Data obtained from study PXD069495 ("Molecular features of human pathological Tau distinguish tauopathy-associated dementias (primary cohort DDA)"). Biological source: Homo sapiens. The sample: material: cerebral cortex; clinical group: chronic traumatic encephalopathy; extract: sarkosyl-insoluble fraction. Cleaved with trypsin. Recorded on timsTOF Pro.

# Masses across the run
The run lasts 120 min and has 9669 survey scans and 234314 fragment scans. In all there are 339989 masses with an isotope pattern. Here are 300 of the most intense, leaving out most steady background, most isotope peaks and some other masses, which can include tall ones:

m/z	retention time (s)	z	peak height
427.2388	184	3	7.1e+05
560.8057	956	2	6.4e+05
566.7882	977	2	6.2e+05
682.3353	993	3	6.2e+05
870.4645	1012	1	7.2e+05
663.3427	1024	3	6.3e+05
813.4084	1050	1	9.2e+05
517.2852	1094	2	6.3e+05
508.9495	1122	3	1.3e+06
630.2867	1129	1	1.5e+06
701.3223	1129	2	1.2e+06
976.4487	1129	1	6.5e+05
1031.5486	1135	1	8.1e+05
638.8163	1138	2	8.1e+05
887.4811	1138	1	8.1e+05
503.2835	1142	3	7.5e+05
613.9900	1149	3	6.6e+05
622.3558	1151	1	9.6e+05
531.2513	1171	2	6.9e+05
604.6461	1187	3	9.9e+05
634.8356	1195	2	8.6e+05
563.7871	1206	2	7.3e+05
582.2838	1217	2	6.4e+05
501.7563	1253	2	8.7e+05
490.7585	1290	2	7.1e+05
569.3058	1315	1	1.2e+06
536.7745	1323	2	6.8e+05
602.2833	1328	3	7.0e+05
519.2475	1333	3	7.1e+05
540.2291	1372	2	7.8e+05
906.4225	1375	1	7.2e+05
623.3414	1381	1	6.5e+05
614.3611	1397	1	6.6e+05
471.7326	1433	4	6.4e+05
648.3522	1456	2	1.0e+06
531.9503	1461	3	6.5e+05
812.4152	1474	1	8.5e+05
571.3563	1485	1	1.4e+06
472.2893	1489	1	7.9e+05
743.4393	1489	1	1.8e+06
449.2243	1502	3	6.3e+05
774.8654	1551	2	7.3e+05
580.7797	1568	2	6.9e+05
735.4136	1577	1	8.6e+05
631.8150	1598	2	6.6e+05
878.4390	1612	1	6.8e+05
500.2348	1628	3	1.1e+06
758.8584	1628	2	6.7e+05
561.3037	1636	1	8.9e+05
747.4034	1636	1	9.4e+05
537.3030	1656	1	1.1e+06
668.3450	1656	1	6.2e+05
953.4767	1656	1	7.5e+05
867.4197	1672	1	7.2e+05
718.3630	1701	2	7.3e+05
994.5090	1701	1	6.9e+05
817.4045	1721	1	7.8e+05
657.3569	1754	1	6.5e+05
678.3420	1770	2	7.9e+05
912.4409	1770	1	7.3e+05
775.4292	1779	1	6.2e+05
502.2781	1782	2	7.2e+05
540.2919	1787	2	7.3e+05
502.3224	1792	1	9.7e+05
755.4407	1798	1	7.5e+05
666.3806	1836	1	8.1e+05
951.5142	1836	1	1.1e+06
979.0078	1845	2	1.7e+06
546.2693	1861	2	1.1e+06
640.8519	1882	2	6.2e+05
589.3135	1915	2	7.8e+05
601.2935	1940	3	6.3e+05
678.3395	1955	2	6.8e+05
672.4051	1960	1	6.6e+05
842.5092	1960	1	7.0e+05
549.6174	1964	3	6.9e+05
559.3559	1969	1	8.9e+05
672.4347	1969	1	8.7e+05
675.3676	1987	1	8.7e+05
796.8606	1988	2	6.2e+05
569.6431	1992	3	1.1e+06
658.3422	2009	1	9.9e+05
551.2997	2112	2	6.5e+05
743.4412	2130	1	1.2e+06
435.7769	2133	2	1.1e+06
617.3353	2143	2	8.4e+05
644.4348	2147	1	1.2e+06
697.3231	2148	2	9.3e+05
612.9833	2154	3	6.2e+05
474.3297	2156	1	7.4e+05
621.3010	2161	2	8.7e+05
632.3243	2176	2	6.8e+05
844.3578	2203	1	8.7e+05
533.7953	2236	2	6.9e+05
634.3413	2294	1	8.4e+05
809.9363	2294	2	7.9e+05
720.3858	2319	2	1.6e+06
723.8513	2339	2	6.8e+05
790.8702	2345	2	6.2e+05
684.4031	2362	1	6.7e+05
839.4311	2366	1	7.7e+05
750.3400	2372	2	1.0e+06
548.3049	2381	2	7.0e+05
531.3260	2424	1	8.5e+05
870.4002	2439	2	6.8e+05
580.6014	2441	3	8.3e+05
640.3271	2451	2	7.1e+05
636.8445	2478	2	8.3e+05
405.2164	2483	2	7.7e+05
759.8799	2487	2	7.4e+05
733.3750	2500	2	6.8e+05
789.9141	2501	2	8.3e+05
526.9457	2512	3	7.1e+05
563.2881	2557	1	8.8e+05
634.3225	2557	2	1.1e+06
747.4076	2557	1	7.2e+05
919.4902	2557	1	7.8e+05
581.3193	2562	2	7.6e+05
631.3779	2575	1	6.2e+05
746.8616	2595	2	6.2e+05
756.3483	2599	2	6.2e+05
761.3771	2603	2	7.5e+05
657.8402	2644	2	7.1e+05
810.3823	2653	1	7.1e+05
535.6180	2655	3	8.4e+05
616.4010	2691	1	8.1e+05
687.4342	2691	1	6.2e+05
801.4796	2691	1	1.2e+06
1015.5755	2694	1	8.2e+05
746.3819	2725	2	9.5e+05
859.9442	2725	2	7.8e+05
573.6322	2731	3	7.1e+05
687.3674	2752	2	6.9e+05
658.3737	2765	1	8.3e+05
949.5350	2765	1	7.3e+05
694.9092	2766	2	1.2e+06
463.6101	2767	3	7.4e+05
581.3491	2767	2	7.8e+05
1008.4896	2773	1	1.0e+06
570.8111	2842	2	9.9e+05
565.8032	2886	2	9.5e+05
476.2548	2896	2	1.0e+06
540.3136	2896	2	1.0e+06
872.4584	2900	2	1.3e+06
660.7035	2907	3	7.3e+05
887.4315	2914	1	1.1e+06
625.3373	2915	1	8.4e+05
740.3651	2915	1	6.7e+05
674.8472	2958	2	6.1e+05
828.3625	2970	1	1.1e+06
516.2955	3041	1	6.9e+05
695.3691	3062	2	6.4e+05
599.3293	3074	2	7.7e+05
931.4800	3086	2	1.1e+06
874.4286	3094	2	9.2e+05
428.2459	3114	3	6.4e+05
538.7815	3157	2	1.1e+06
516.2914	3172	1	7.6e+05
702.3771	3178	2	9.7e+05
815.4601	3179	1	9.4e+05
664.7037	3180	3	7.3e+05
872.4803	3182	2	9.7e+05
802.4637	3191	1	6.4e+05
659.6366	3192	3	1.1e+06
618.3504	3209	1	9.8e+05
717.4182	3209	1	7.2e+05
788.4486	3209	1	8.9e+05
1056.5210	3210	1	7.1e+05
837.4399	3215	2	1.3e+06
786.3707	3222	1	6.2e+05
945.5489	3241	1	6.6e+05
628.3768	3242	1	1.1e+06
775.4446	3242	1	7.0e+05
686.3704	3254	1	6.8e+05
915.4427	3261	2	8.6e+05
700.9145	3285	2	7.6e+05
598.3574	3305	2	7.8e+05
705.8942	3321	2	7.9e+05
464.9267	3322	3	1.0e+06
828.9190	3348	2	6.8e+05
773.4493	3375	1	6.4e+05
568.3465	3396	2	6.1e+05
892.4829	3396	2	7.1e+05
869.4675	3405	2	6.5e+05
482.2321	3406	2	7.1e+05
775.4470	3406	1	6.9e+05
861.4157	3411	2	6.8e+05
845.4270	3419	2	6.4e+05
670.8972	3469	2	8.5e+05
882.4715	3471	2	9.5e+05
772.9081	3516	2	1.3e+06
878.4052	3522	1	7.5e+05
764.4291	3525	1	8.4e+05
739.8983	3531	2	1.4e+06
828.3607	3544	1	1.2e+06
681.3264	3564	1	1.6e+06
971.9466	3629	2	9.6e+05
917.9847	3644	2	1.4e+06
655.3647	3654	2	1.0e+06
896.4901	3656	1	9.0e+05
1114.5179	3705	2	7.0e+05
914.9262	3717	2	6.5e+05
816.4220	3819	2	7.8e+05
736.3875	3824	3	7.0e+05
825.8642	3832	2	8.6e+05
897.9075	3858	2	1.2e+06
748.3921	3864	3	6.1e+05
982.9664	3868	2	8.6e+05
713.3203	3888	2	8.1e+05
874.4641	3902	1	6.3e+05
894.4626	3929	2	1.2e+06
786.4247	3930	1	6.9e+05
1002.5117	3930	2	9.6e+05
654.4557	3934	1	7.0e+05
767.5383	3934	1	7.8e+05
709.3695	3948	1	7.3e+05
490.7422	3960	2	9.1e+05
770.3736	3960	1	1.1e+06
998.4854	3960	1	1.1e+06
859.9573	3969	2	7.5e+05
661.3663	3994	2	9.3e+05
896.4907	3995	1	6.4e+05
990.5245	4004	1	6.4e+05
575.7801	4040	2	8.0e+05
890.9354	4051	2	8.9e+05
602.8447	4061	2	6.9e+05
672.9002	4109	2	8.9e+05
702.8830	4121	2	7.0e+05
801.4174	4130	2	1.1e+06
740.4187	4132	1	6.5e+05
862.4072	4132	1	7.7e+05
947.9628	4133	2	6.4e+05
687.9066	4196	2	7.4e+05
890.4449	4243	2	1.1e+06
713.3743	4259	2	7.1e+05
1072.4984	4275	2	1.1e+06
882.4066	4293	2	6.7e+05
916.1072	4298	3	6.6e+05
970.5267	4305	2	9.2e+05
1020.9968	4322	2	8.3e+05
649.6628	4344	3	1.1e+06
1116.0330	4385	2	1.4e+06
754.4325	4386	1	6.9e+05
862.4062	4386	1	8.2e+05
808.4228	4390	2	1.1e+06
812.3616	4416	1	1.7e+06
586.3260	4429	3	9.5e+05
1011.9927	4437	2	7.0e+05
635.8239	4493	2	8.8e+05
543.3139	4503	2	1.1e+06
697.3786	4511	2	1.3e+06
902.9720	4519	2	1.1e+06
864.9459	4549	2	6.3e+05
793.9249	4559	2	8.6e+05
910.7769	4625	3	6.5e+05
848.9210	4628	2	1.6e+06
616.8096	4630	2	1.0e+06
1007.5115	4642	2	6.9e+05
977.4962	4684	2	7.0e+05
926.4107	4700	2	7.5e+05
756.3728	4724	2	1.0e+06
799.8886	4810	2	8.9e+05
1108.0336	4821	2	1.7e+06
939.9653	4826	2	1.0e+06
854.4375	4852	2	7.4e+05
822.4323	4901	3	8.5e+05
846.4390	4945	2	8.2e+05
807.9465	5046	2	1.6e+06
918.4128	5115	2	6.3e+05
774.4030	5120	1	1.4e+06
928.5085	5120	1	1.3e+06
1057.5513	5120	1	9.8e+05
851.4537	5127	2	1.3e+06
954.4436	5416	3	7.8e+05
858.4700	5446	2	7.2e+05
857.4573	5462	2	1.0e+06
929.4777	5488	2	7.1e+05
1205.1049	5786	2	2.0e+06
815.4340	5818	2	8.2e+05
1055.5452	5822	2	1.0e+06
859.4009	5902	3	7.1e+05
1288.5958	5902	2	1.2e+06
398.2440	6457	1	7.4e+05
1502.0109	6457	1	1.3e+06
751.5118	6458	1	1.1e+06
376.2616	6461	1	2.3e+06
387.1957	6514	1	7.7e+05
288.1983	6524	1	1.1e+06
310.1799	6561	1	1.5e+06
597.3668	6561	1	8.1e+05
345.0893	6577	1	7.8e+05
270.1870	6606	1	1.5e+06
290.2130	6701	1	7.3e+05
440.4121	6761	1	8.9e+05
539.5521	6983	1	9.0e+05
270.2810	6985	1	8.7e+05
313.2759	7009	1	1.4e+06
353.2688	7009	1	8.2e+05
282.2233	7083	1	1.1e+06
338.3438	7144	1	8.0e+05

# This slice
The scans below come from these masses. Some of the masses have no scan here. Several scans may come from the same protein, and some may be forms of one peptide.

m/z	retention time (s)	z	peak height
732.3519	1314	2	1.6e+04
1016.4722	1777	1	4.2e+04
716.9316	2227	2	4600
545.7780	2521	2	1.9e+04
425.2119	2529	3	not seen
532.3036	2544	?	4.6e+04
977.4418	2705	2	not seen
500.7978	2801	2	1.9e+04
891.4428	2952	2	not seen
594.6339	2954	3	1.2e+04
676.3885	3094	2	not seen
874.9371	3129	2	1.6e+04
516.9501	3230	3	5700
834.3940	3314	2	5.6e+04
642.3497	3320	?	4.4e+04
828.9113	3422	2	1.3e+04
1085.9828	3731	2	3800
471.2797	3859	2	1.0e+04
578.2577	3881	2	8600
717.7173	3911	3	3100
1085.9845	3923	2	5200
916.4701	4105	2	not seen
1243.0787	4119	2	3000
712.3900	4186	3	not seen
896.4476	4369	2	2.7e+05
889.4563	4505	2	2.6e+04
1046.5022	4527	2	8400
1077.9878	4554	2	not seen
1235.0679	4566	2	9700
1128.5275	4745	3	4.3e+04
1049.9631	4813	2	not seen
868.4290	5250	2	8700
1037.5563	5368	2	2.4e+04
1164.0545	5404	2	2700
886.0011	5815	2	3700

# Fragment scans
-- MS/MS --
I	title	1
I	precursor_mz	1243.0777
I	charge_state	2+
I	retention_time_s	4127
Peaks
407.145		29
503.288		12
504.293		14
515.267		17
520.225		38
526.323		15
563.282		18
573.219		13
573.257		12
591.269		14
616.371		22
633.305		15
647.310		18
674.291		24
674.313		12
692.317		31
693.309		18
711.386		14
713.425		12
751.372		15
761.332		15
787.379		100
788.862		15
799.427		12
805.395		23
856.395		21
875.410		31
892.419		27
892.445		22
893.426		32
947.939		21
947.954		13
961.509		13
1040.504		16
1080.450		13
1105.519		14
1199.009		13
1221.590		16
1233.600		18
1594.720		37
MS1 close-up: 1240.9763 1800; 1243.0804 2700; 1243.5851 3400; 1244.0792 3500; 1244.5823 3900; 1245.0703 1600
Top hit: TC[Propionamide]MIATISPGM[Oxidation]ASC[Propionamide]ENTLNTLR
P(correct): 90%
Protein: Kinesin-like protein KIF2A (KIF2A, O00139)
Peaks accounted for: 503.288 y4; 616.371 y5; 1221.590 y10; 947.954 y17 2+; 1105.519 y20 2+; 407.145 b3; 520.225 b4; 591.269 b5; 692.317 b6; 805.395 b7; 892.419 b8; 788.862 y14-NH3 2+; 573.257 b5-H2O; 674.291 b6-H2O; 787.379 b7-H2O

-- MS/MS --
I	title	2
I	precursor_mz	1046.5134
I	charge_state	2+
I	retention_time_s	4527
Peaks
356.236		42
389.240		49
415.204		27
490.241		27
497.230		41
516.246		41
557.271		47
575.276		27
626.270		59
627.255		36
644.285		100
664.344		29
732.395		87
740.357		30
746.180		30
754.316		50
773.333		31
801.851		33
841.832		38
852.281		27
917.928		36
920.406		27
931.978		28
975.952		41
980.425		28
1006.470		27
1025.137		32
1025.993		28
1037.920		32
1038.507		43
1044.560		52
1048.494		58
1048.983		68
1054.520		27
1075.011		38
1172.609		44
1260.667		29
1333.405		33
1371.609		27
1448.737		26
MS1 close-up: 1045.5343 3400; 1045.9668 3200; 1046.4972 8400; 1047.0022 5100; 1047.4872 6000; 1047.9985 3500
Top hit: DNVSVEEFQAQINAASLEK
P(correct): 90%
Protein: Phosphatidylinositol 3,4,5-trisphosphate-dependent Rac exchanger 2 protein (PREX2, Q70Z35)
Peaks accounted for: 389.240 y3; 732.395 y7; 1044.560 y10; 1172.609 y11; 1448.737 y13; 931.978 y17 2+; 644.285 b6; 773.333 b7; 920.406 b8; 497.230 b5-H2O; 626.270 b6-H2O; 627.255 b6-NH3

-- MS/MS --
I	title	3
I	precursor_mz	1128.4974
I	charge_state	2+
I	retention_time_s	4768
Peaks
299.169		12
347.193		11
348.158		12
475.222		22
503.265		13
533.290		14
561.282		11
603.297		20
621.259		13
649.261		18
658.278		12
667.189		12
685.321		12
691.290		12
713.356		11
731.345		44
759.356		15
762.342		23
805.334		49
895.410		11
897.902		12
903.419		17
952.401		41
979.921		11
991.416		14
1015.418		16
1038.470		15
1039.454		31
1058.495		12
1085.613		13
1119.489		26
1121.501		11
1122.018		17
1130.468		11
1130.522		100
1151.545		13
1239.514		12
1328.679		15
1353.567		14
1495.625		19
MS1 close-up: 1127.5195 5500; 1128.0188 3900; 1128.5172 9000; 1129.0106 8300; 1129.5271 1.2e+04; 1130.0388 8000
Top hit: INAGFGDDLNC[Propionamide]IFNDDNAEK
P(correct): 90%
Protein: DNA-directed RNA polymerase II subunit RPB1 (POLR2A, P24928)
Peaks accounted for: 347.193 y3; 691.290 y6; 805.334 y7; 952.401 y8; 1239.514 y10; 1353.567 y11; 299.169 b3; 503.265 b5; 903.419 b9; 658.278 b7-NH3; 1119.489 precursor-H2O 2+

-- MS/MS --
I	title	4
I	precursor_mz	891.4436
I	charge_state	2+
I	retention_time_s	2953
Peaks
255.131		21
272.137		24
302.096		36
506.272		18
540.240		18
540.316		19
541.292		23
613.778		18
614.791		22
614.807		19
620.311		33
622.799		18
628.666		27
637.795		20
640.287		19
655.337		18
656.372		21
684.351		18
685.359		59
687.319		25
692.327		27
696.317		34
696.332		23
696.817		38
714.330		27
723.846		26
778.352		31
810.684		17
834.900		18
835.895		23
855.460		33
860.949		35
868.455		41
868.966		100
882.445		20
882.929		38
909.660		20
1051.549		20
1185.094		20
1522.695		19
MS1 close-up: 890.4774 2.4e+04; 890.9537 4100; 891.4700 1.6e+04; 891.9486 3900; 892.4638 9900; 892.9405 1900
Top hit: LLENADDREATYMLK
P(correct): 99%
Protein: Ephexin-1 (NGEF, Q8N5V2)
Peaks accounted for: 655.337 y5; 506.272 y8 2+; 778.352 y13 2+; 834.900 y14 2+; 541.292 b5; 614.791 b11 2+; 696.332 b12 2+; 1522.695 b13; 687.319 b12-H2O 2+; 882.445 precursor-H2O 2+; 882.929 precursor-NH3 2+; 302.096 internal ADD

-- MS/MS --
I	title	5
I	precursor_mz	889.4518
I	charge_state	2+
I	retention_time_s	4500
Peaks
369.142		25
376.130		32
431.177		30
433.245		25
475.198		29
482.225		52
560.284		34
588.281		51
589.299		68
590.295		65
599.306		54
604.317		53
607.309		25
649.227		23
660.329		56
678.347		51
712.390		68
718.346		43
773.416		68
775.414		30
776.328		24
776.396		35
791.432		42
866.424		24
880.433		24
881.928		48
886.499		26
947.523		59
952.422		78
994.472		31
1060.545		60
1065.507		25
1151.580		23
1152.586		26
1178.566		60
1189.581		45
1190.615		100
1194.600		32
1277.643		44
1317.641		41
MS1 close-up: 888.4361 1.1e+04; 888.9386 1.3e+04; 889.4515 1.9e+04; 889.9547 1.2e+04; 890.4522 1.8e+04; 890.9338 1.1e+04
Top hit: SPLYQEC[Propionamide]ILAEVEGR
P(correct): 99%
Protein: Regulator of G-protein signaling 12 (RGS12, O14924)
Peaks accounted for: 660.329 y6; 773.416 y7; 886.499 y8; 1060.545 y9; 1317.641 y11; 589.299 b5; 718.346 b6; 1189.581 b10; 880.433 precursor-H2O 2+
Probably co-isolated: SDPSIVLLLQC[Propionamide]DM[Oxidation]QK (2+, m/z 888.95): 599.306 b6; 712.390 b7; 952.422 y7; 1065.507 y8

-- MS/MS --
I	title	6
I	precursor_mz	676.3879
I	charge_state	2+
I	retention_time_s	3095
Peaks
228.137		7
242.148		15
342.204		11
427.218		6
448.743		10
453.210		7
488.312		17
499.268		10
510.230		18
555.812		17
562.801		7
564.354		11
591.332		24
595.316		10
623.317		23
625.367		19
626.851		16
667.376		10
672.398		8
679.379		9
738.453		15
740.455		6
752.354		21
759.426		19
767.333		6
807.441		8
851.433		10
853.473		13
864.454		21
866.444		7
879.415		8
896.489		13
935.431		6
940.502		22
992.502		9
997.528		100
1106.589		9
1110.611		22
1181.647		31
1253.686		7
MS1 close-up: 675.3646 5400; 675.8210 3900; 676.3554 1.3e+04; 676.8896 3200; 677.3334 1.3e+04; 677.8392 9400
Top hit: VAALGSDLHIEVK
P(correct): 99%
Protein: Butyrophilin subfamily 3 member A3 (BTN3A3, O00478)
Peaks accounted for: 488.312 y4; 625.367 y5; 738.453 y6; 853.473 y7; 940.502 y8; 997.528 y9; 499.268 y9 2+; 1110.611 y10; 555.812 y10 2+; 1181.647 y11; 591.332 y11 2+; 626.851 y12 2+; 242.148 b3; 864.454 b9; 1106.589 b11; 667.376 precursor-H2O 2+; 342.204 internal IEV; 453.210 internal SDLH

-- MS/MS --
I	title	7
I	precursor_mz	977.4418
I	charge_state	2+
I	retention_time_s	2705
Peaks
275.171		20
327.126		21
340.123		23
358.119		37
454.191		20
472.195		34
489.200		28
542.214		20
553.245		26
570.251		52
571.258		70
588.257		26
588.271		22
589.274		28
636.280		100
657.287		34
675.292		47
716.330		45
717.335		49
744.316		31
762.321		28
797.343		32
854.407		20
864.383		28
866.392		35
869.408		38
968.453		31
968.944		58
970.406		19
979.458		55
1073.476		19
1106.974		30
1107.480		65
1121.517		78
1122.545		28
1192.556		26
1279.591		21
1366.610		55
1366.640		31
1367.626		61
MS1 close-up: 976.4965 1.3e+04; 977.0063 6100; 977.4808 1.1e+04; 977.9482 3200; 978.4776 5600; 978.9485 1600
Top hit: ESQGSVSSAGSLDLSEAC[Propionamide]R
P(correct): 90%
Protein: Regulator of G-protein signaling 12 (RGS12, O14924)
Peaks accounted for: 636.280 y5; 864.383 y7; 1121.517 y10; 1192.556 y11; 1279.591 y12; 1366.640 y13; 869.408 y17 2+; 489.200 b5; 588.257 b6; 675.292 b7; 762.321 b8; 588.271 y11-NH3 2+; 327.126 b3-H2O; 570.251 b6-H2O; 657.287 b7-H2O; 744.316 b8-H2O; 1073.476 b12-NH3; 968.453 precursor-H2O 2+; 968.944 precursor-NH3 2+

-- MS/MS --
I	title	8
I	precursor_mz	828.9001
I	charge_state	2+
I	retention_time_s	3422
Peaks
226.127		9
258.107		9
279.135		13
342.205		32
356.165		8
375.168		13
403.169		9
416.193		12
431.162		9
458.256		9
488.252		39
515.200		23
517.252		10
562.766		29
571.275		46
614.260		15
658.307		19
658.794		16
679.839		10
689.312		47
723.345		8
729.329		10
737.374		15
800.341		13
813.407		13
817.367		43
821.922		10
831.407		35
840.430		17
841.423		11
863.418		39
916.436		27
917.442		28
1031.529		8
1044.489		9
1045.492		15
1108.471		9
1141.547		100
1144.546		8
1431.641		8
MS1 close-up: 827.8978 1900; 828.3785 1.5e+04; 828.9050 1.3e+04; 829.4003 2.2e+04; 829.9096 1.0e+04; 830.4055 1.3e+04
Top hit: LLDC[Propionamide]PQVQC[Propionamide]VHPY
P(correct): 99%
Protein: Ephexin-1 (NGEF, Q8N5V2)
Peaks accounted for: 279.135 y2; 416.193 y3; 689.312 y5; 817.367 y6; 916.436 y7; 1044.489 y8; 1141.547 y9; 571.275 y9 2+; 658.307 y10 2+; 342.205 b3; 840.430 b7; 800.341 y6-NH3; 562.766 y9-NH3 2+; 723.345 b6-H2O; 917.442 y7 13C

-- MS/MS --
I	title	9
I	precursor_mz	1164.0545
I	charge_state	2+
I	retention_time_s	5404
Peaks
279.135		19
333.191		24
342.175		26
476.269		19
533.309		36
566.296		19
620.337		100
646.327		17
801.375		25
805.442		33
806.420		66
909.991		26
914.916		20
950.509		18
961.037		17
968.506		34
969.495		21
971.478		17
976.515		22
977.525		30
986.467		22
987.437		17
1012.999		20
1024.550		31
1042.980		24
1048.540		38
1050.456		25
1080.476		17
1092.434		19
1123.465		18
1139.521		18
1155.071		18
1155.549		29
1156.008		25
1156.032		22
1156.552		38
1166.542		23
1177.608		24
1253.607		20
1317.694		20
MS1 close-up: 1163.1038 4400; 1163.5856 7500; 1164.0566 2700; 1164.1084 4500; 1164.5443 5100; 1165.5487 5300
Top hit: LELSGC[Propionamide]NDFTEAGLWSSLSAR
P(correct): 90%
Protein: F-box/LRR-repeat protein 16 (FBXL16, Q8N461)
Peaks accounted for: 333.191 y3; 533.309 y5; 620.337 y6; 806.420 y7; 976.515 y9; 1042.980 y19 2+; 1050.456 b9; 1155.549 precursor-NH3 2+

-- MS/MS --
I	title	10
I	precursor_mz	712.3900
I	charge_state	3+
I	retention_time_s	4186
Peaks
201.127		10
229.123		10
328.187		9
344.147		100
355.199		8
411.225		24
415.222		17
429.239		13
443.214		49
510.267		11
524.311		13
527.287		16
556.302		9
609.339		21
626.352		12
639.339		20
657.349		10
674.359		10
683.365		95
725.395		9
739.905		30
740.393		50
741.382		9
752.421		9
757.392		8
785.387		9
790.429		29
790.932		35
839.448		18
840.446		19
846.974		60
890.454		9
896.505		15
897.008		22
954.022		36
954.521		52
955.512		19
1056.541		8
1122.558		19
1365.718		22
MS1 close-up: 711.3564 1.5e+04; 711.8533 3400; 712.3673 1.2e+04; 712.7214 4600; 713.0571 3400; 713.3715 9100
Top hit: DLDVITIPSKDVVMVHEPK
P(correct): 99%
Protein: Kinesin-like protein KIF2A (KIF2A, O00139)
Peaks accounted for: 510.267 y4; 609.339 y5; 839.448 y7; 1365.718 y12; 683.365 y12 2+; 739.905 y13 2+; 790.429 y14 2+; 846.974 y15 2+; 896.505 y16 2+; 954.022 y17 2+; 229.123 b2; 344.147 b3; 443.214 b4; 556.302 b5; 657.349 b6; 954.521 b9; 355.199 y3-H2O; 411.225 y7-H2O 2+; 674.359 y12-H2O 2+; 639.339 b6-H2O; 752.421 b7-H2O; 201.127 a2; 415.222 a4; 328.187 internal LDV; 429.239 internal DVIT; 527.287 internal PSKDV; 626.352 internal PSKDVV; 790.932 y14 2+ 13C; 840.446 y7 13C; 897.008 y16 2+ 13C

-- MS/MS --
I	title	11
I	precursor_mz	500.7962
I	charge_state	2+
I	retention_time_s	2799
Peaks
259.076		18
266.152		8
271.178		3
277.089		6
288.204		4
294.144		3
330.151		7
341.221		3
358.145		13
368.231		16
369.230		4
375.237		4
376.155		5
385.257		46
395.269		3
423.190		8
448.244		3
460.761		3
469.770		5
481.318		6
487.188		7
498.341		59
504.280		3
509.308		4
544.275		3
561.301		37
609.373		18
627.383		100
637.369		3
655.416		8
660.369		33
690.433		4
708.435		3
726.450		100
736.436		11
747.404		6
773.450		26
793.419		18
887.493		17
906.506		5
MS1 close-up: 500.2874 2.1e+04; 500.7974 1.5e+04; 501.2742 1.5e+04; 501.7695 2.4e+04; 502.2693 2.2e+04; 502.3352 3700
Top hit: INLVGESLR
P(correct): 99%
Protein: Large proline-rich protein BAG6 (BAG6, P46379)
Peaks accounted for: 288.204 y2; 375.237 y3; 504.280 y4; 561.301 y5; 660.369 y6; 773.450 y7; 887.493 y8; 341.221 b3; 271.178 y2-NH3; 544.275 y5-NH3

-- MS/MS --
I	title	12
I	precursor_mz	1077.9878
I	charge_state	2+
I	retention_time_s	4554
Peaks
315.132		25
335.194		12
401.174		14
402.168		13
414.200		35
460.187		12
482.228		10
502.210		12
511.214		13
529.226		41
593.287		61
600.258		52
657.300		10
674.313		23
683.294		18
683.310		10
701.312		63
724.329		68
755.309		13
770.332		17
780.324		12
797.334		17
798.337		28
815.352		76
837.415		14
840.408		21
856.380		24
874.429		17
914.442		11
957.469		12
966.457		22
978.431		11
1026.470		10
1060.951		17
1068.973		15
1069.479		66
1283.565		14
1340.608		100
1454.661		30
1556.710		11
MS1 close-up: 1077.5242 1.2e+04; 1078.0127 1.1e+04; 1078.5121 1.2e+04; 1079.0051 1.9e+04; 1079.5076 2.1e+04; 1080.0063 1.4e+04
Top hit: AQDVDATNPNYEIMC[Propionamide]MIR
P(correct): 99%
Protein: Kinesin-like protein KIF2A (KIF2A, O00139)
Peaks accounted for: 593.287 y4; 724.329 y5; 837.415 y6; 966.457 y7; 1340.608 y10; 1454.661 y11; 978.431 y16 2+; 315.132 b3; 414.200 b4; 529.226 b5; 600.258 b6; 701.312 b7; 815.352 b8; 511.214 b5-H2O; 683.294 b7-H2O; 797.334 b8-H2O; 798.337 b8-NH3; 1068.973 precursor-H2O 2+; 1069.479 precursor-NH3 2+

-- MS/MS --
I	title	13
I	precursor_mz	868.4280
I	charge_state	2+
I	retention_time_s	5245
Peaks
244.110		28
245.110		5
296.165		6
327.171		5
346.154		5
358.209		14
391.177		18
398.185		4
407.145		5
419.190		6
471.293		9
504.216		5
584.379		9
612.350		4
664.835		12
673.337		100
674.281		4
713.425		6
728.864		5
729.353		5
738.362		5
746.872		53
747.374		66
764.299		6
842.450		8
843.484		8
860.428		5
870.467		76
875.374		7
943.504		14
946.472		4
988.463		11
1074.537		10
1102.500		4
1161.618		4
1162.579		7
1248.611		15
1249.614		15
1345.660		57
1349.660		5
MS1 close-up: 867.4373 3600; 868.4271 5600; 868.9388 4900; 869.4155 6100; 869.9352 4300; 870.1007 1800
Top hit: GWFPSSMTEEILNPK
P(correct): 99%
Protein: Ephexin-1 (NGEF, Q8N5V2)
Peaks accounted for: 358.209 y3; 471.293 y4; 584.379 y5; 713.425 y6; 842.450 y7; 943.504 y8; 1074.537 y9; 1248.611 y11; 1345.660 y12; 673.337 y12 2+; 746.872 y13 2+; 244.110 b2; 391.177 b3; 664.835 y12-NH3 2+; 738.362 y13-NH3 2+; 419.190 internal FPSS; 504.216 internal PSSMT; 747.374 y13 2+ 13C; 1249.614 y11 13C

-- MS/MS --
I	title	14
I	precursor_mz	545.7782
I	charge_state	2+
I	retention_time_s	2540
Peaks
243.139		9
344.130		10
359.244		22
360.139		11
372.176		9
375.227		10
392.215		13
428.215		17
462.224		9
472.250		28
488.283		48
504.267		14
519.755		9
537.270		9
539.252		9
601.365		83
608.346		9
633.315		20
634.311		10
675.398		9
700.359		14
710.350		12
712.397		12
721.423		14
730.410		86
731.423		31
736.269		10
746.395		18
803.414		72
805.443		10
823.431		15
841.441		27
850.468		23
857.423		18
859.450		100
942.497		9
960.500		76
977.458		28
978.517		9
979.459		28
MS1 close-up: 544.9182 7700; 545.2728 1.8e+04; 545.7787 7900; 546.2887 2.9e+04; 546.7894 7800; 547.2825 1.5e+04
Top hit: IC[Propionamide]GLEEDLK
P(correct): 99%
Protein: Rho-associated protein kinase 2 (ROCK2, O75116)
Peaks accounted for: 375.227 y3; 504.267 y4; 633.315 y5; 746.395 y6; 803.414 y7; 977.458 y8; 537.270 precursor-NH3 2+

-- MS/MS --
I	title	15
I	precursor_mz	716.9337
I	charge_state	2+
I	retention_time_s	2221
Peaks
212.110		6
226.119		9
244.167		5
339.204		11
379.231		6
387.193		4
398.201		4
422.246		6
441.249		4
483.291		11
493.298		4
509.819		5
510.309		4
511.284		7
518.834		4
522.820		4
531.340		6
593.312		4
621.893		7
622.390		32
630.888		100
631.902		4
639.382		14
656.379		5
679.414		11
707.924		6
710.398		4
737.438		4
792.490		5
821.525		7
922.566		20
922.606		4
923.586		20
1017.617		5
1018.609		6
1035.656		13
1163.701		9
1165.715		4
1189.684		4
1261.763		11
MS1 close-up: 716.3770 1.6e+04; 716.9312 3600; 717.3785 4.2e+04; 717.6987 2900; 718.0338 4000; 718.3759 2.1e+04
Top hit: TAPGALTAKPPLAPK
P(correct): 99%
Protein: TBC1 domain family member 10B (TBC1D10B, Q4KMP7)
Peaks accounted for: 244.167 y2; 622.390 y6; 821.525 y8; 922.566 y9; 1035.656 y10; 1163.701 y12; 630.888 y13 2+; 398.201 b5; 511.284 b6; 1189.684 b13; 1018.609 y10-NH3; 509.819 y10-NH3 2+; 621.893 y13-H2O 2+; 483.291 a6; 707.924 precursor-H2O 2+; 226.119 internal APG; 379.231 internal PPLA

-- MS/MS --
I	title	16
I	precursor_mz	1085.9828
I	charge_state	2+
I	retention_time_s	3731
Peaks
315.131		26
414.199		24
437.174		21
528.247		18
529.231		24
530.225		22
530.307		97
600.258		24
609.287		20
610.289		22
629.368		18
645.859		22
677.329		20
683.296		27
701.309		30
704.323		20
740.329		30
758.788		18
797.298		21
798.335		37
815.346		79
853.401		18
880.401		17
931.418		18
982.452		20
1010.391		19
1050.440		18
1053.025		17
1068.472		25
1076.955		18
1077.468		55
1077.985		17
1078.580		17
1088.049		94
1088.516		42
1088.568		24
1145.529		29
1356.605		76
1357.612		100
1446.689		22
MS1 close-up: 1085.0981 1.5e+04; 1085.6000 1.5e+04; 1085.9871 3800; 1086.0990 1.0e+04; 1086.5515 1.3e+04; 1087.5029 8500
Relative to scan 12, the neutral mass is about 15.99 Da heavier. The peaks in common include scan 12's b3, b4, b5, b6, b7 and b8. Moved by the same mass: that scan's y4 to 609.287, y5 to 740.329, y6 to 853.401, y7 to 982.452, y10 to 1356.605.
Top hit: AQDVDATNPNYEIMC[Propionamide]M[Oxidation]IR
P(correct): 90%
Competing matches: AQDVDATNPNYEIM[Oxidation]C[Propionamide]MIR [10%]
These differ only in where the modification sits.
Protein: Kinesin-like protein KIF2A (KIF2A, O00139)
Fragments explained for the first candidate: 609.287 y4; 740.329 y5; 853.401 y6; 982.452 y7; 1145.529 y8; 1356.605 y10; 315.131 b3; 414.199 b4; 529.231 b5; 600.258 b6; 701.309 b7; 815.346 b8; 683.296 b7-H2O; 798.335 b8-NH3; 1077.468 precursor-NH3 2+; 1357.612 y10 13C

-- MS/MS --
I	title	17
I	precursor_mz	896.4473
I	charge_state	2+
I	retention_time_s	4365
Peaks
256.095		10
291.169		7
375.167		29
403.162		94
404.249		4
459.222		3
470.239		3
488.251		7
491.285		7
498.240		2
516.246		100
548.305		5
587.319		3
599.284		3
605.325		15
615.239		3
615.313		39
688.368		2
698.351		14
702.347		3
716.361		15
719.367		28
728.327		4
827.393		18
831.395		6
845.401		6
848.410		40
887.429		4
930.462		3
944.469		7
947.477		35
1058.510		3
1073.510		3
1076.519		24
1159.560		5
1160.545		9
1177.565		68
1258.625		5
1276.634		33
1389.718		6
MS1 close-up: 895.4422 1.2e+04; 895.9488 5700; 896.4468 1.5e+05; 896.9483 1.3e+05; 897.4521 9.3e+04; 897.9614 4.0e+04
Top hit: ESVTVEWIENGDTKGK
P(correct): 90%
Protein: Kinesin-like protein KIF2A (KIF2A, O00139)
Peaks accounted for: 548.305 y5; 605.325 y6; 719.367 y7; 848.410 y8; 1276.634 y11; 831.395 b7; 944.469 b8; 1073.510 b9; 587.319 y6-H2O; 702.347 y7-NH3; 1258.625 y11-H2O; 887.429 precursor-H2O 2+; 516.246 internal TVEW

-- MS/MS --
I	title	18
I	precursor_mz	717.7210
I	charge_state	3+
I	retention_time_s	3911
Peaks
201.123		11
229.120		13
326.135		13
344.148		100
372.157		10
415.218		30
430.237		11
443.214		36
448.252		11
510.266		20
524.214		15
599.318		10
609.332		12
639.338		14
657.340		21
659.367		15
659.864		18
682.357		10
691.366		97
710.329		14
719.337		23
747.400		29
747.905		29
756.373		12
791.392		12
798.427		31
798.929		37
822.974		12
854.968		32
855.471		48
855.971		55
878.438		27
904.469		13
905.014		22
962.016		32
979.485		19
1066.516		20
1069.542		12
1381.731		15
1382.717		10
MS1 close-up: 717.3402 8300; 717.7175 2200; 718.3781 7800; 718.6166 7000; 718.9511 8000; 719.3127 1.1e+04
Against scan 10, the neutral mass is about 15.99 Da heavier. Recurring here: that scan's b2, b3, b4, b6, y4 and y5. Shifted by that mass, divided by the ion's charge: scan 10's y12 to 1381.731, y12 2+ to 691.366, y13 2+ to 747.905, y14 2+ to 798.427, y15 2+ to 854.968.
Top hit: DLDVITIPSKDVVM[Oxidation]VHEPK
P(correct): 99%
Protein: Kinesin-like protein KIF2A (KIF2A, O00139)
Peaks accounted for: 510.266 y4; 609.332 y5; 756.373 y6; 1069.542 y9; 1381.731 y12; 691.366 y12 2+; 747.905 y13 2+; 798.427 y14 2+; 854.968 y15 2+; 962.016 y17 2+; 229.120 b2; 344.148 b3; 443.214 b4; 657.340 b6; 599.318 b11 2+; 659.367 y12-CH4SO 2+; 682.357 y12-H2O 2+; 822.974 y15-CH4SO 2+; 326.135 b3-H2O; 639.338 b6-H2O; 201.123 a2; 415.218 a4; 659.864 y12-CH4SO 2+ 13C; 798.929 y14 2+ 13C; 855.471 y15 2+ 13C; 855.971 y15 2+ 13C2

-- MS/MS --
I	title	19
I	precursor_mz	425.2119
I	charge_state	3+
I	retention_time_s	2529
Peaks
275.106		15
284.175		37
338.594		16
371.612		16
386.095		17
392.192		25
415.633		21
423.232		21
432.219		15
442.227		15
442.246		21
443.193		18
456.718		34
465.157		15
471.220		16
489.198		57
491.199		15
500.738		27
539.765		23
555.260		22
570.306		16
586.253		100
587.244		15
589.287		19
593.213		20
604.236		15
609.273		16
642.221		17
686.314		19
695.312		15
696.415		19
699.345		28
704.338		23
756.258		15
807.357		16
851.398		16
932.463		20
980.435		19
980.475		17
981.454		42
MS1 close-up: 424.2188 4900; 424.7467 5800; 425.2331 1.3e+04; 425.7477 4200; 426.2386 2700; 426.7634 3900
Top hit: VPPEFDFSAHK
P(correct): 99%
Protein: N-alpha-acetyltransferase 35, NatC auxiliary subunit (NAA35, Q5VZE5)
Peaks accounted for: 284.175 y2; 442.246 y4; 704.338 y6; 851.398 y7; 980.435 y8; 392.192 y10 3+; 423.232 b4; 570.306 b5; 686.314 y6-H2O; 555.260 b10-H2O 2+

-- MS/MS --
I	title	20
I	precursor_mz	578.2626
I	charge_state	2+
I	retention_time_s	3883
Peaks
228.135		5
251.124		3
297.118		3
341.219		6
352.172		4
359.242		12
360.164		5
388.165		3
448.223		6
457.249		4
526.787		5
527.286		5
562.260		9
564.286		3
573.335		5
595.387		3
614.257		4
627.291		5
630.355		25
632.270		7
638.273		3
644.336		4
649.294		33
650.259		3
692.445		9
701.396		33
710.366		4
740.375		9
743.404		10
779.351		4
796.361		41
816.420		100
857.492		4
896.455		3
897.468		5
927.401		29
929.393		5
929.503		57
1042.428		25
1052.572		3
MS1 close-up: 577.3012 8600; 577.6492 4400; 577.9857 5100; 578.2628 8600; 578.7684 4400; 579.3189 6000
Top hit: LDMFSNWDK
P(correct): 99%
Protein: TBC1 domain family member 10B (TBC1D10B, Q4KMP7)
Peaks accounted for: 448.223 y3; 562.260 y4; 649.294 y5; 796.361 y6; 927.401 y7; 1042.428 y8; 632.270 y5-NH3

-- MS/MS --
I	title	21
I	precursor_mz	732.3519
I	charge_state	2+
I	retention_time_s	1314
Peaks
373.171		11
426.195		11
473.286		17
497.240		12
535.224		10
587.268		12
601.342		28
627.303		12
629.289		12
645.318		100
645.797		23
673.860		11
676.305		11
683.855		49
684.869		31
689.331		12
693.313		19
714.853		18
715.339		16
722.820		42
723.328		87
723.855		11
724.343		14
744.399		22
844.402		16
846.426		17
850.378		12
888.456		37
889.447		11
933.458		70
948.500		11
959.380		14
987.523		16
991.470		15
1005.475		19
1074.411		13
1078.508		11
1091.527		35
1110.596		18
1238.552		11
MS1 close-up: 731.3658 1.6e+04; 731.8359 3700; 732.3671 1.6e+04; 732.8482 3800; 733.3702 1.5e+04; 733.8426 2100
Top hit: SSPTSASAC[Propionamide]GAQGLR
P(correct): 90%
Protein: Neuron navigator 3 (NAV3, Q8IVL0)
Peaks accounted for: 473.286 y4; 601.342 y6; 846.426 y8; 933.458 y9; 1091.527 y11; 645.318 y13 2+; 373.171 b4

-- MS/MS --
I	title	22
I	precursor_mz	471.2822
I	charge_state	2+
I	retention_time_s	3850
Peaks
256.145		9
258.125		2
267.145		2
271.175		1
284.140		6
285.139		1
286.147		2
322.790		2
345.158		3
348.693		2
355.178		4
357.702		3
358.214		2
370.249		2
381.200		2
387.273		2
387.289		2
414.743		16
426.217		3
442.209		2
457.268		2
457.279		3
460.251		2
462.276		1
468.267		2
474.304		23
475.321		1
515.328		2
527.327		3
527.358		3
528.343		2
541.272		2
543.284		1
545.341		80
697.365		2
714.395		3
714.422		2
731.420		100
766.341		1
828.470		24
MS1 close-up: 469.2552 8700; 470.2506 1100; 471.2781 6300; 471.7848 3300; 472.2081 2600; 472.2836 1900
Top hit: LPWASVLR
P(correct): 99%
Protein: TBC1 domain family member 10B (TBC1D10B, Q4KMP7)
Peaks accounted for: 387.273 y3; 474.304 y4; 545.341 y5; 731.420 y6; 828.470 y7; 414.743 y7 2+; 468.267 b4; 271.175 y2-NH3; 370.249 y3-NH3; 457.279 y4-NH3; 527.327 y5-H2O; 714.395 y6-NH3; 357.702 y6-NH3 2+; 462.276 precursor-H2O 2+; 256.145 internal PW-CO; 258.125 internal WA; 284.140 internal PW; 345.158 internal WAS; 355.178 internal PWA; 442.209 internal PWAS

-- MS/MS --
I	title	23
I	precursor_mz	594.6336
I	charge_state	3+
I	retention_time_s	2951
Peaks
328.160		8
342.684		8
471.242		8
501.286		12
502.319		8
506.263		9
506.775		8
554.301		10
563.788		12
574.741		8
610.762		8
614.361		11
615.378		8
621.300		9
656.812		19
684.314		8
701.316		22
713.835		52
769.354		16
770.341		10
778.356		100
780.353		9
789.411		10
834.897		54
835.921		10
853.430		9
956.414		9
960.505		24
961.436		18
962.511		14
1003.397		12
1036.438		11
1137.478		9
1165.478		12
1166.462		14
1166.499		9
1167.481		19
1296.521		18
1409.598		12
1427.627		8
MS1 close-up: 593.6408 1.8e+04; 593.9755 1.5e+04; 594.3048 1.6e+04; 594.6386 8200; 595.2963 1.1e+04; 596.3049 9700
Same neutral mass as scan 4, at another charge and at about the same time. Shared peaks include that scan's y8 2+, y13 2+ and y14 2+.
Top hit: LLENADDREATYMLK
P(correct): 99%
Protein: Ephexin-1 (NGEF, Q8N5V2)
Peaks accounted for: 554.301 y4; 506.263 y8 2+; 621.300 y10 2+; 656.812 y11 2+; 713.835 y12 2+; 778.356 y13 2+; 834.897 y14 2+; 769.354 y13-H2O 2+

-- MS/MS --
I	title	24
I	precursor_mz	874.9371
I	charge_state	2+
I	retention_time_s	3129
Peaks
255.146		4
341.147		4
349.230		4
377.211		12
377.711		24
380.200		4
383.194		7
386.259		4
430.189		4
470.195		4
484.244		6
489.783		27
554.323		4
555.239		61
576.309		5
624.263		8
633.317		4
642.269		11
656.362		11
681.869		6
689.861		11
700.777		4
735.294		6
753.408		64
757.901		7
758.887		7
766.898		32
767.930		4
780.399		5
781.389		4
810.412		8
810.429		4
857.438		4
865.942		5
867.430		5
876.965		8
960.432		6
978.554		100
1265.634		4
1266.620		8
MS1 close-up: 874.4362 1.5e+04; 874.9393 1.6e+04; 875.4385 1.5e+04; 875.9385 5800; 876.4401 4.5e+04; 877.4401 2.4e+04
Top hit: [Acetyl]-SSPGIDGDPKPPC[Propionamide]LPR
P(correct): 90%
Protein: F-box/LRR-repeat protein 16 (FBXL16, Q8N461)
Peaks accounted for: 656.362 y5; 753.408 y6; 978.554 y8; 489.783 y8 2+; 1265.634 y11; 633.317 y11 2+; 689.861 y12 2+; 766.898 y14 2+; 810.412 y15 2+; 484.244 b5; 255.146 y2-NH3; 757.901 y14-H2O 2+; 865.942 precursor-H2O 2+; 383.194 internal PGID; 555.239 internal PGIDGD

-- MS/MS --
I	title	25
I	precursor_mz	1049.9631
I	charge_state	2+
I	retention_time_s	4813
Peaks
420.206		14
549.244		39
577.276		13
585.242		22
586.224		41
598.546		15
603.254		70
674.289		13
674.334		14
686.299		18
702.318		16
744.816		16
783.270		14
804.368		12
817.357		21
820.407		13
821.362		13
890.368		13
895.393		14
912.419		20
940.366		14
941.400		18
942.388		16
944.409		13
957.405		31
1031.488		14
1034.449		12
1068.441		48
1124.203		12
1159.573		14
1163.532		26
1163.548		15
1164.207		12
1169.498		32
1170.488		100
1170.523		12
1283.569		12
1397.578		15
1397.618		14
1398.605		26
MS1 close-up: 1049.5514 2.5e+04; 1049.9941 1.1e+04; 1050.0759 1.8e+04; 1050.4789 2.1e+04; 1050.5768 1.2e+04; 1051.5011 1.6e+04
Top hit: SNTNWVDITQDFEEAC[Propionamide]R
P(correct): 99%
Protein: N-alpha-acetyltransferase 35, NatC auxiliary subunit (NAA35, Q5VZE5)
Peaks accounted for: 420.206 y3; 549.244 y4; 940.366 y7; 1068.441 y8; 1169.498 y9; 585.242 y9 2+; 1397.618 y11; 603.254 b5; 702.318 b6; 817.357 b7; 1031.488 b9; 890.368 y14-NH3 2+; 586.224 b5-NH3; 912.419 b8-H2O

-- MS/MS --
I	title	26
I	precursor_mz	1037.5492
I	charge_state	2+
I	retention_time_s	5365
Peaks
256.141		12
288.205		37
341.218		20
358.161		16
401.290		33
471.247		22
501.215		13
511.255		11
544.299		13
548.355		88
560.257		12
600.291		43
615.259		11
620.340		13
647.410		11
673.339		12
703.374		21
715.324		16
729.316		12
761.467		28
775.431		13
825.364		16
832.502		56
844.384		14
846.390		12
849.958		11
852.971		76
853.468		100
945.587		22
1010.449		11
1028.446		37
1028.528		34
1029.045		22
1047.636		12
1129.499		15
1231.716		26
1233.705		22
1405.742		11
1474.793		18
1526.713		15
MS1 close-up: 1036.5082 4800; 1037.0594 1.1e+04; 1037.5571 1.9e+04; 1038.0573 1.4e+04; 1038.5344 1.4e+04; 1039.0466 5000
Top hit: VEELEDQGQTLANVFILR
P(correct): 99%
Protein: Ephexin-1 (NGEF, Q8N5V2)
Peaks accounted for: 288.205 y2; 401.290 y3; 548.355 y4; 761.467 y6; 832.502 y7; 945.587 y8; 1231.716 y11; 1474.793 y13; 358.161 b3; 471.247 b4; 600.291 b5; 715.324 b6; 1028.446 b9; 1129.499 b10; 1526.713 b14; 849.958 y15-H2O 2+; 825.364 b7-H2O; 1010.449 b9-H2O; 1028.528 precursor-H2O 2+; 1029.045 precursor-NH3 2+

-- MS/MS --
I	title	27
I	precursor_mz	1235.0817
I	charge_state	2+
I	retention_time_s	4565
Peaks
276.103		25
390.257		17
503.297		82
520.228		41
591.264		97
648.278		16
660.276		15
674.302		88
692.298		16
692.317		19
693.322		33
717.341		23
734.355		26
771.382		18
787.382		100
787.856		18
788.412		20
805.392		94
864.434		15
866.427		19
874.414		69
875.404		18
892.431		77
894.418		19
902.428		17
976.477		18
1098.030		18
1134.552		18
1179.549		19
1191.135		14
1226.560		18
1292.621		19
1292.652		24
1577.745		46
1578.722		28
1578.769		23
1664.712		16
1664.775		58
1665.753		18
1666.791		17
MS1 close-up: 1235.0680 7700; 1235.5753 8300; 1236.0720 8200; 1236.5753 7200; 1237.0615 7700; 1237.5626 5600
Relative to scan 1, this peptide measures about 15.99 Da lighter. Shared peaks include scan 1's b4, b5, b6, b7, b8 and y4.
Top hit: TC[Propionamide]MIATISPGMASC[Propionamide]ENTLNTLR
P(correct): 90%
Protein: Kinesin-like protein KIF2A (KIF2A, O00139)
Peaks accounted for: 503.297 y4; 1134.552 y9; 1292.621 y11; 1577.745 y14; 1664.775 y15; 276.103 b2; 520.228 b4; 591.264 b5; 692.317 b6; 805.392 b7; 892.431 b8; 674.302 b6-H2O; 787.382 b7-H2O; 874.414 b8-H2O; 864.434 a8; 1226.560 precursor-NH3 2+

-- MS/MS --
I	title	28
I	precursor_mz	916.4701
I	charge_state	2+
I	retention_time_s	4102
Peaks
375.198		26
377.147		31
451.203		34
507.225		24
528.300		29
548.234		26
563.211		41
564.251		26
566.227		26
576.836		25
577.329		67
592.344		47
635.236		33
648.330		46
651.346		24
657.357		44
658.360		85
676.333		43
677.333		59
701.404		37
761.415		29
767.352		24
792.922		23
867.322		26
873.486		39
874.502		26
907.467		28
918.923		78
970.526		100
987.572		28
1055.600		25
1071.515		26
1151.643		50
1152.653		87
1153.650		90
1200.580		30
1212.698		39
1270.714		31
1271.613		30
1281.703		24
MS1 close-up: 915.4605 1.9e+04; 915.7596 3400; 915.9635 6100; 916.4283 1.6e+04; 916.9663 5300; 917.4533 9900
Top hit: TM[Oxidation]QGEGPQLLLSEAVSR
P(correct): 99%
Protein: Large proline-rich protein BAG6 (BAG6, P46379)
Peaks accounted for: 648.330 y6; 761.415 y7; 874.502 y8; 987.572 y9; 1212.698 y11; 377.147 b3; 563.211 b5; 1071.515 b10; 1271.613 b12; 907.467 precursor-H2O 2+

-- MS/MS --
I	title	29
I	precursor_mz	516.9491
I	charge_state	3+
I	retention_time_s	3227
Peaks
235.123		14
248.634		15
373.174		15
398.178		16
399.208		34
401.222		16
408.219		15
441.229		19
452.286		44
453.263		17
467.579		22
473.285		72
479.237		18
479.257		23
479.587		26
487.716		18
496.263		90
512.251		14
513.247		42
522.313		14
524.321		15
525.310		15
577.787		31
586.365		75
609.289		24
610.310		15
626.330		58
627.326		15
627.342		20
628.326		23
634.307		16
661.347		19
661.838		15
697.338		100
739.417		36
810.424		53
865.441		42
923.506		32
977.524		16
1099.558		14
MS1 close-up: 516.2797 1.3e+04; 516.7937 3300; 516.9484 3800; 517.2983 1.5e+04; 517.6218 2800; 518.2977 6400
Top hit: LPQIC[Propionamide]LLSNPHSR
P(correct): 99%
Protein: Ephexin-1 (NGEF, Q8N5V2)
Peaks accounted for: 399.208 y3; 496.263 y4; 248.634 y4 2+; 610.310 y5; 697.338 y6; 810.424 y7; 923.506 y8; 479.257 y12 3+; 452.286 b4; 626.330 b5; 739.417 b6; 479.237 y4-NH3; 661.347 y11-NH3 2+; 401.222 internal IC[Propionamide]L; 513.247 internal PQIC[Propionamide]; 479.587 y12 3+ 13C

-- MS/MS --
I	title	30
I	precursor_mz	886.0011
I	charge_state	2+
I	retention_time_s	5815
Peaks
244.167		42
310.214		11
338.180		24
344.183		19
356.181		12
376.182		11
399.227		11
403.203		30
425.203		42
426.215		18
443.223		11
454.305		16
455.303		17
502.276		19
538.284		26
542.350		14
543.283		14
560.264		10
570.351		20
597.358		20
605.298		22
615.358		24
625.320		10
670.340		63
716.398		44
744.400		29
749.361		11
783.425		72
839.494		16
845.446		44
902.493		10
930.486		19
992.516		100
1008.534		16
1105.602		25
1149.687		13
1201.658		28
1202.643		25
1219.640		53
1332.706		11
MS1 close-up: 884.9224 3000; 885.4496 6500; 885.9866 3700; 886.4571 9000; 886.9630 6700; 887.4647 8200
Top hit: ILTLEPTALTIC[Trioxidation]PIPK
P(correct): 40%
Competing matches: something unlisted [60%]
Protein: Butyrophilin subfamily 3 member A3 (BTN3A3, O00478), if the peptide is right
Peaks accounted for: 244.167 y2; 454.305 y4; 605.298 y5; 502.276 y9 2+; 1201.658 y11; 570.351 b5; 839.494 b8; 310.214 b3-H2O

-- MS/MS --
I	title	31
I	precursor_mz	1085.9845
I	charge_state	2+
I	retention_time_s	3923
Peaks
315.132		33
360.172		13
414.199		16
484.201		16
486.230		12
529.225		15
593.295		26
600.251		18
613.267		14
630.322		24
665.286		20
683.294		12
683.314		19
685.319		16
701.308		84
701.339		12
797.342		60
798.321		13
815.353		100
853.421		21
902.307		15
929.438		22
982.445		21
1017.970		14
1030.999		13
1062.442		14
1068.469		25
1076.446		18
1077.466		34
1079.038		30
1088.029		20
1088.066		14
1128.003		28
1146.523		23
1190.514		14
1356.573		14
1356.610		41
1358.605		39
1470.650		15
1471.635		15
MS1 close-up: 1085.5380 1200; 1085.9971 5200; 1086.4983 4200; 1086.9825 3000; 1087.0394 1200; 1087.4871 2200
Same precursor as scan 16, but 3 min later. A modification may sit on another residue here, which would move the fragments between the two sites. Shared peaks include that scan's b4, b5, b6, b7, b8, y6, y7 and y10.
Top hit: AQDVDATNPNYEIM[Oxidation]C[Propionamide]MIR
P(correct): 90%
Competing matches: AQDVDATNPNYEIMC[Propionamide]M[Oxidation]IR [5%]
These differ only in where the modification sits.
Protein: Kinesin-like protein KIF2A (KIF2A, O00139)
Fragments explained for the first candidate: 593.295 y4; 853.421 y6; 982.445 y7; 1356.610 y10; 1470.650 y11; 315.132 b3; 414.199 b4; 529.225 b5; 600.251 b6; 701.308 b7; 815.353 b8; 683.294 b7-H2O; 797.342 b8-H2O; 798.321 b8-NH3; 1077.466 precursor-NH3 2+

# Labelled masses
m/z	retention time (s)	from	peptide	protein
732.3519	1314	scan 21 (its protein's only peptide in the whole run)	SSPTSASAC[Propionamide]GAQGLR	NAV3 (rests on one peptide)
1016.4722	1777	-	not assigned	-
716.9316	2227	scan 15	TAPGALTAKPPLAPK	TBC1D10B
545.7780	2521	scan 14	IC[Propionamide]GLEEDLK	ROCK2
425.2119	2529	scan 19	VPPEFDFSAHK	NAA35
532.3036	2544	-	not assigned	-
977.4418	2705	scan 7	ESQGSVSSAGSLDLSEAC[Propionamide]R	RGS12
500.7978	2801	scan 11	INLVGESLR	BAG6
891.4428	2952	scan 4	LLENADDREATYMLK	NGEF
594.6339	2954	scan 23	LLENADDREATYMLK	NGEF
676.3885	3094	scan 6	VAALGSDLHIEVK	BTN3A3
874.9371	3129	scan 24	[Acetyl]-SSPGIDGDPKPPC[Propionamide]LPR	FBXL16
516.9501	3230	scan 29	LPQIC[Propionamide]LLSNPHSR	NGEF
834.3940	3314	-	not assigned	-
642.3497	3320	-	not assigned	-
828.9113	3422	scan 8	LLDC[Propionamide]PQVQC[Propionamide]VHPY	NGEF
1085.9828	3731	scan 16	AQDVDATNPNYEIMC[Propionamide]M[Oxidation]IR (site uncertain)	KIF2A
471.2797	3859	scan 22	LPWASVLR	TBC1D10B
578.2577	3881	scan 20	LDMFSNWDK	TBC1D10B
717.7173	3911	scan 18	DLDVITIPSKDVVM[Oxidation]VHEPK	KIF2A
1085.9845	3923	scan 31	AQDVDATNPNYEIM[Oxidation]C[Propionamide]MIR (site uncertain)	KIF2A
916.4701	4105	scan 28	TM[Oxidation]QGEGPQLLLSEAVSR	BAG6
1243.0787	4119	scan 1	TC[Propionamide]MIATISPGM[Oxidation]ASC[Propionamide]ENTLNTLR	KIF2A
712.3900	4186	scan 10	DLDVITIPSKDVVMVHEPK	KIF2A
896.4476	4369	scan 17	ESVTVEWIENGDTKGK	KIF2A
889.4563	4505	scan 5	SPLYQEC[Propionamide]ILAEVEGR	RGS12
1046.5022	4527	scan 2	DNVSVEEFQAQINAASLEK	PREX2
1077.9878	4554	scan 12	AQDVDATNPNYEIMC[Propionamide]MIR	KIF2A
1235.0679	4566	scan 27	TC[Propionamide]MIATISPGMASC[Propionamide]ENTLNTLR	KIF2A
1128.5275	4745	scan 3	INAGFGDDLNC[Propionamide]IFNDDNAEK	POLR2A
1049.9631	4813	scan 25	SNTNWVDITQDFEEAC[Propionamide]R	NAA35
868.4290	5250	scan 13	GWFPSSMTEEILNPK	NGEF
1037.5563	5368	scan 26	VEELEDQGQTLANVFILR	NGEF
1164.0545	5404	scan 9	LELSGC[Propionamide]NDFTEAGLWSSLSAR	FBXL16
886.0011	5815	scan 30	ILTLEPTALTIC[Trioxidation]PIPK (only a guess)	BTN3A3, if the peptide is right

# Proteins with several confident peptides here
- Scans 1, 10, 12, 16, 17, 18, 27 and 31: 4 peptides of Kinesin-like protein KIF2A (KIF2A, O00139). These scans cover residues 37-52, 185-202, 242-260 and 524-545 of its 706 residues.
- Scans 4, 8, 13, 23, 26 and 29: 5 peptides of Ephexin-1 (NGEF, Q8N5V2). These scans cover residues 236-248, 550-582, 611-623 and 661-675 of its 710 residues.
- Scans 5 and 7: 2 peptides of Regulator of G-protein signaling 12 (RGS12, O14924). These scans cover residues 825-839 and 933-951 of its 1447 residues.
- Scans 9 and 24: 2 peptides of F-box/LRR-repeat protein 16 (FBXL16, Q8N461). These scans cover residues 2-17 and 223-243 of its 479 residues.
- Scans 11 and 28: 2 peptides of Large proline-rich protein BAG6 (BAG6, P46379). These scans cover residues 323-331 and 1053-1069 of its 1132 residues.
- Scans 15, 20 and 22: 3 peptides of TBC1 domain family member 10B (TBC1D10B, Q4KMP7). These scans cover residues 160-174, 336-344 and 532-539 of its 808 residues.
- Scans 19 and 25: 2 peptides of N-alpha-acetyltransferase 35, NatC auxiliary subunit (NAA35, Q5VZE5). These scans cover residues 25-41 and 707-717 of its 725 residues.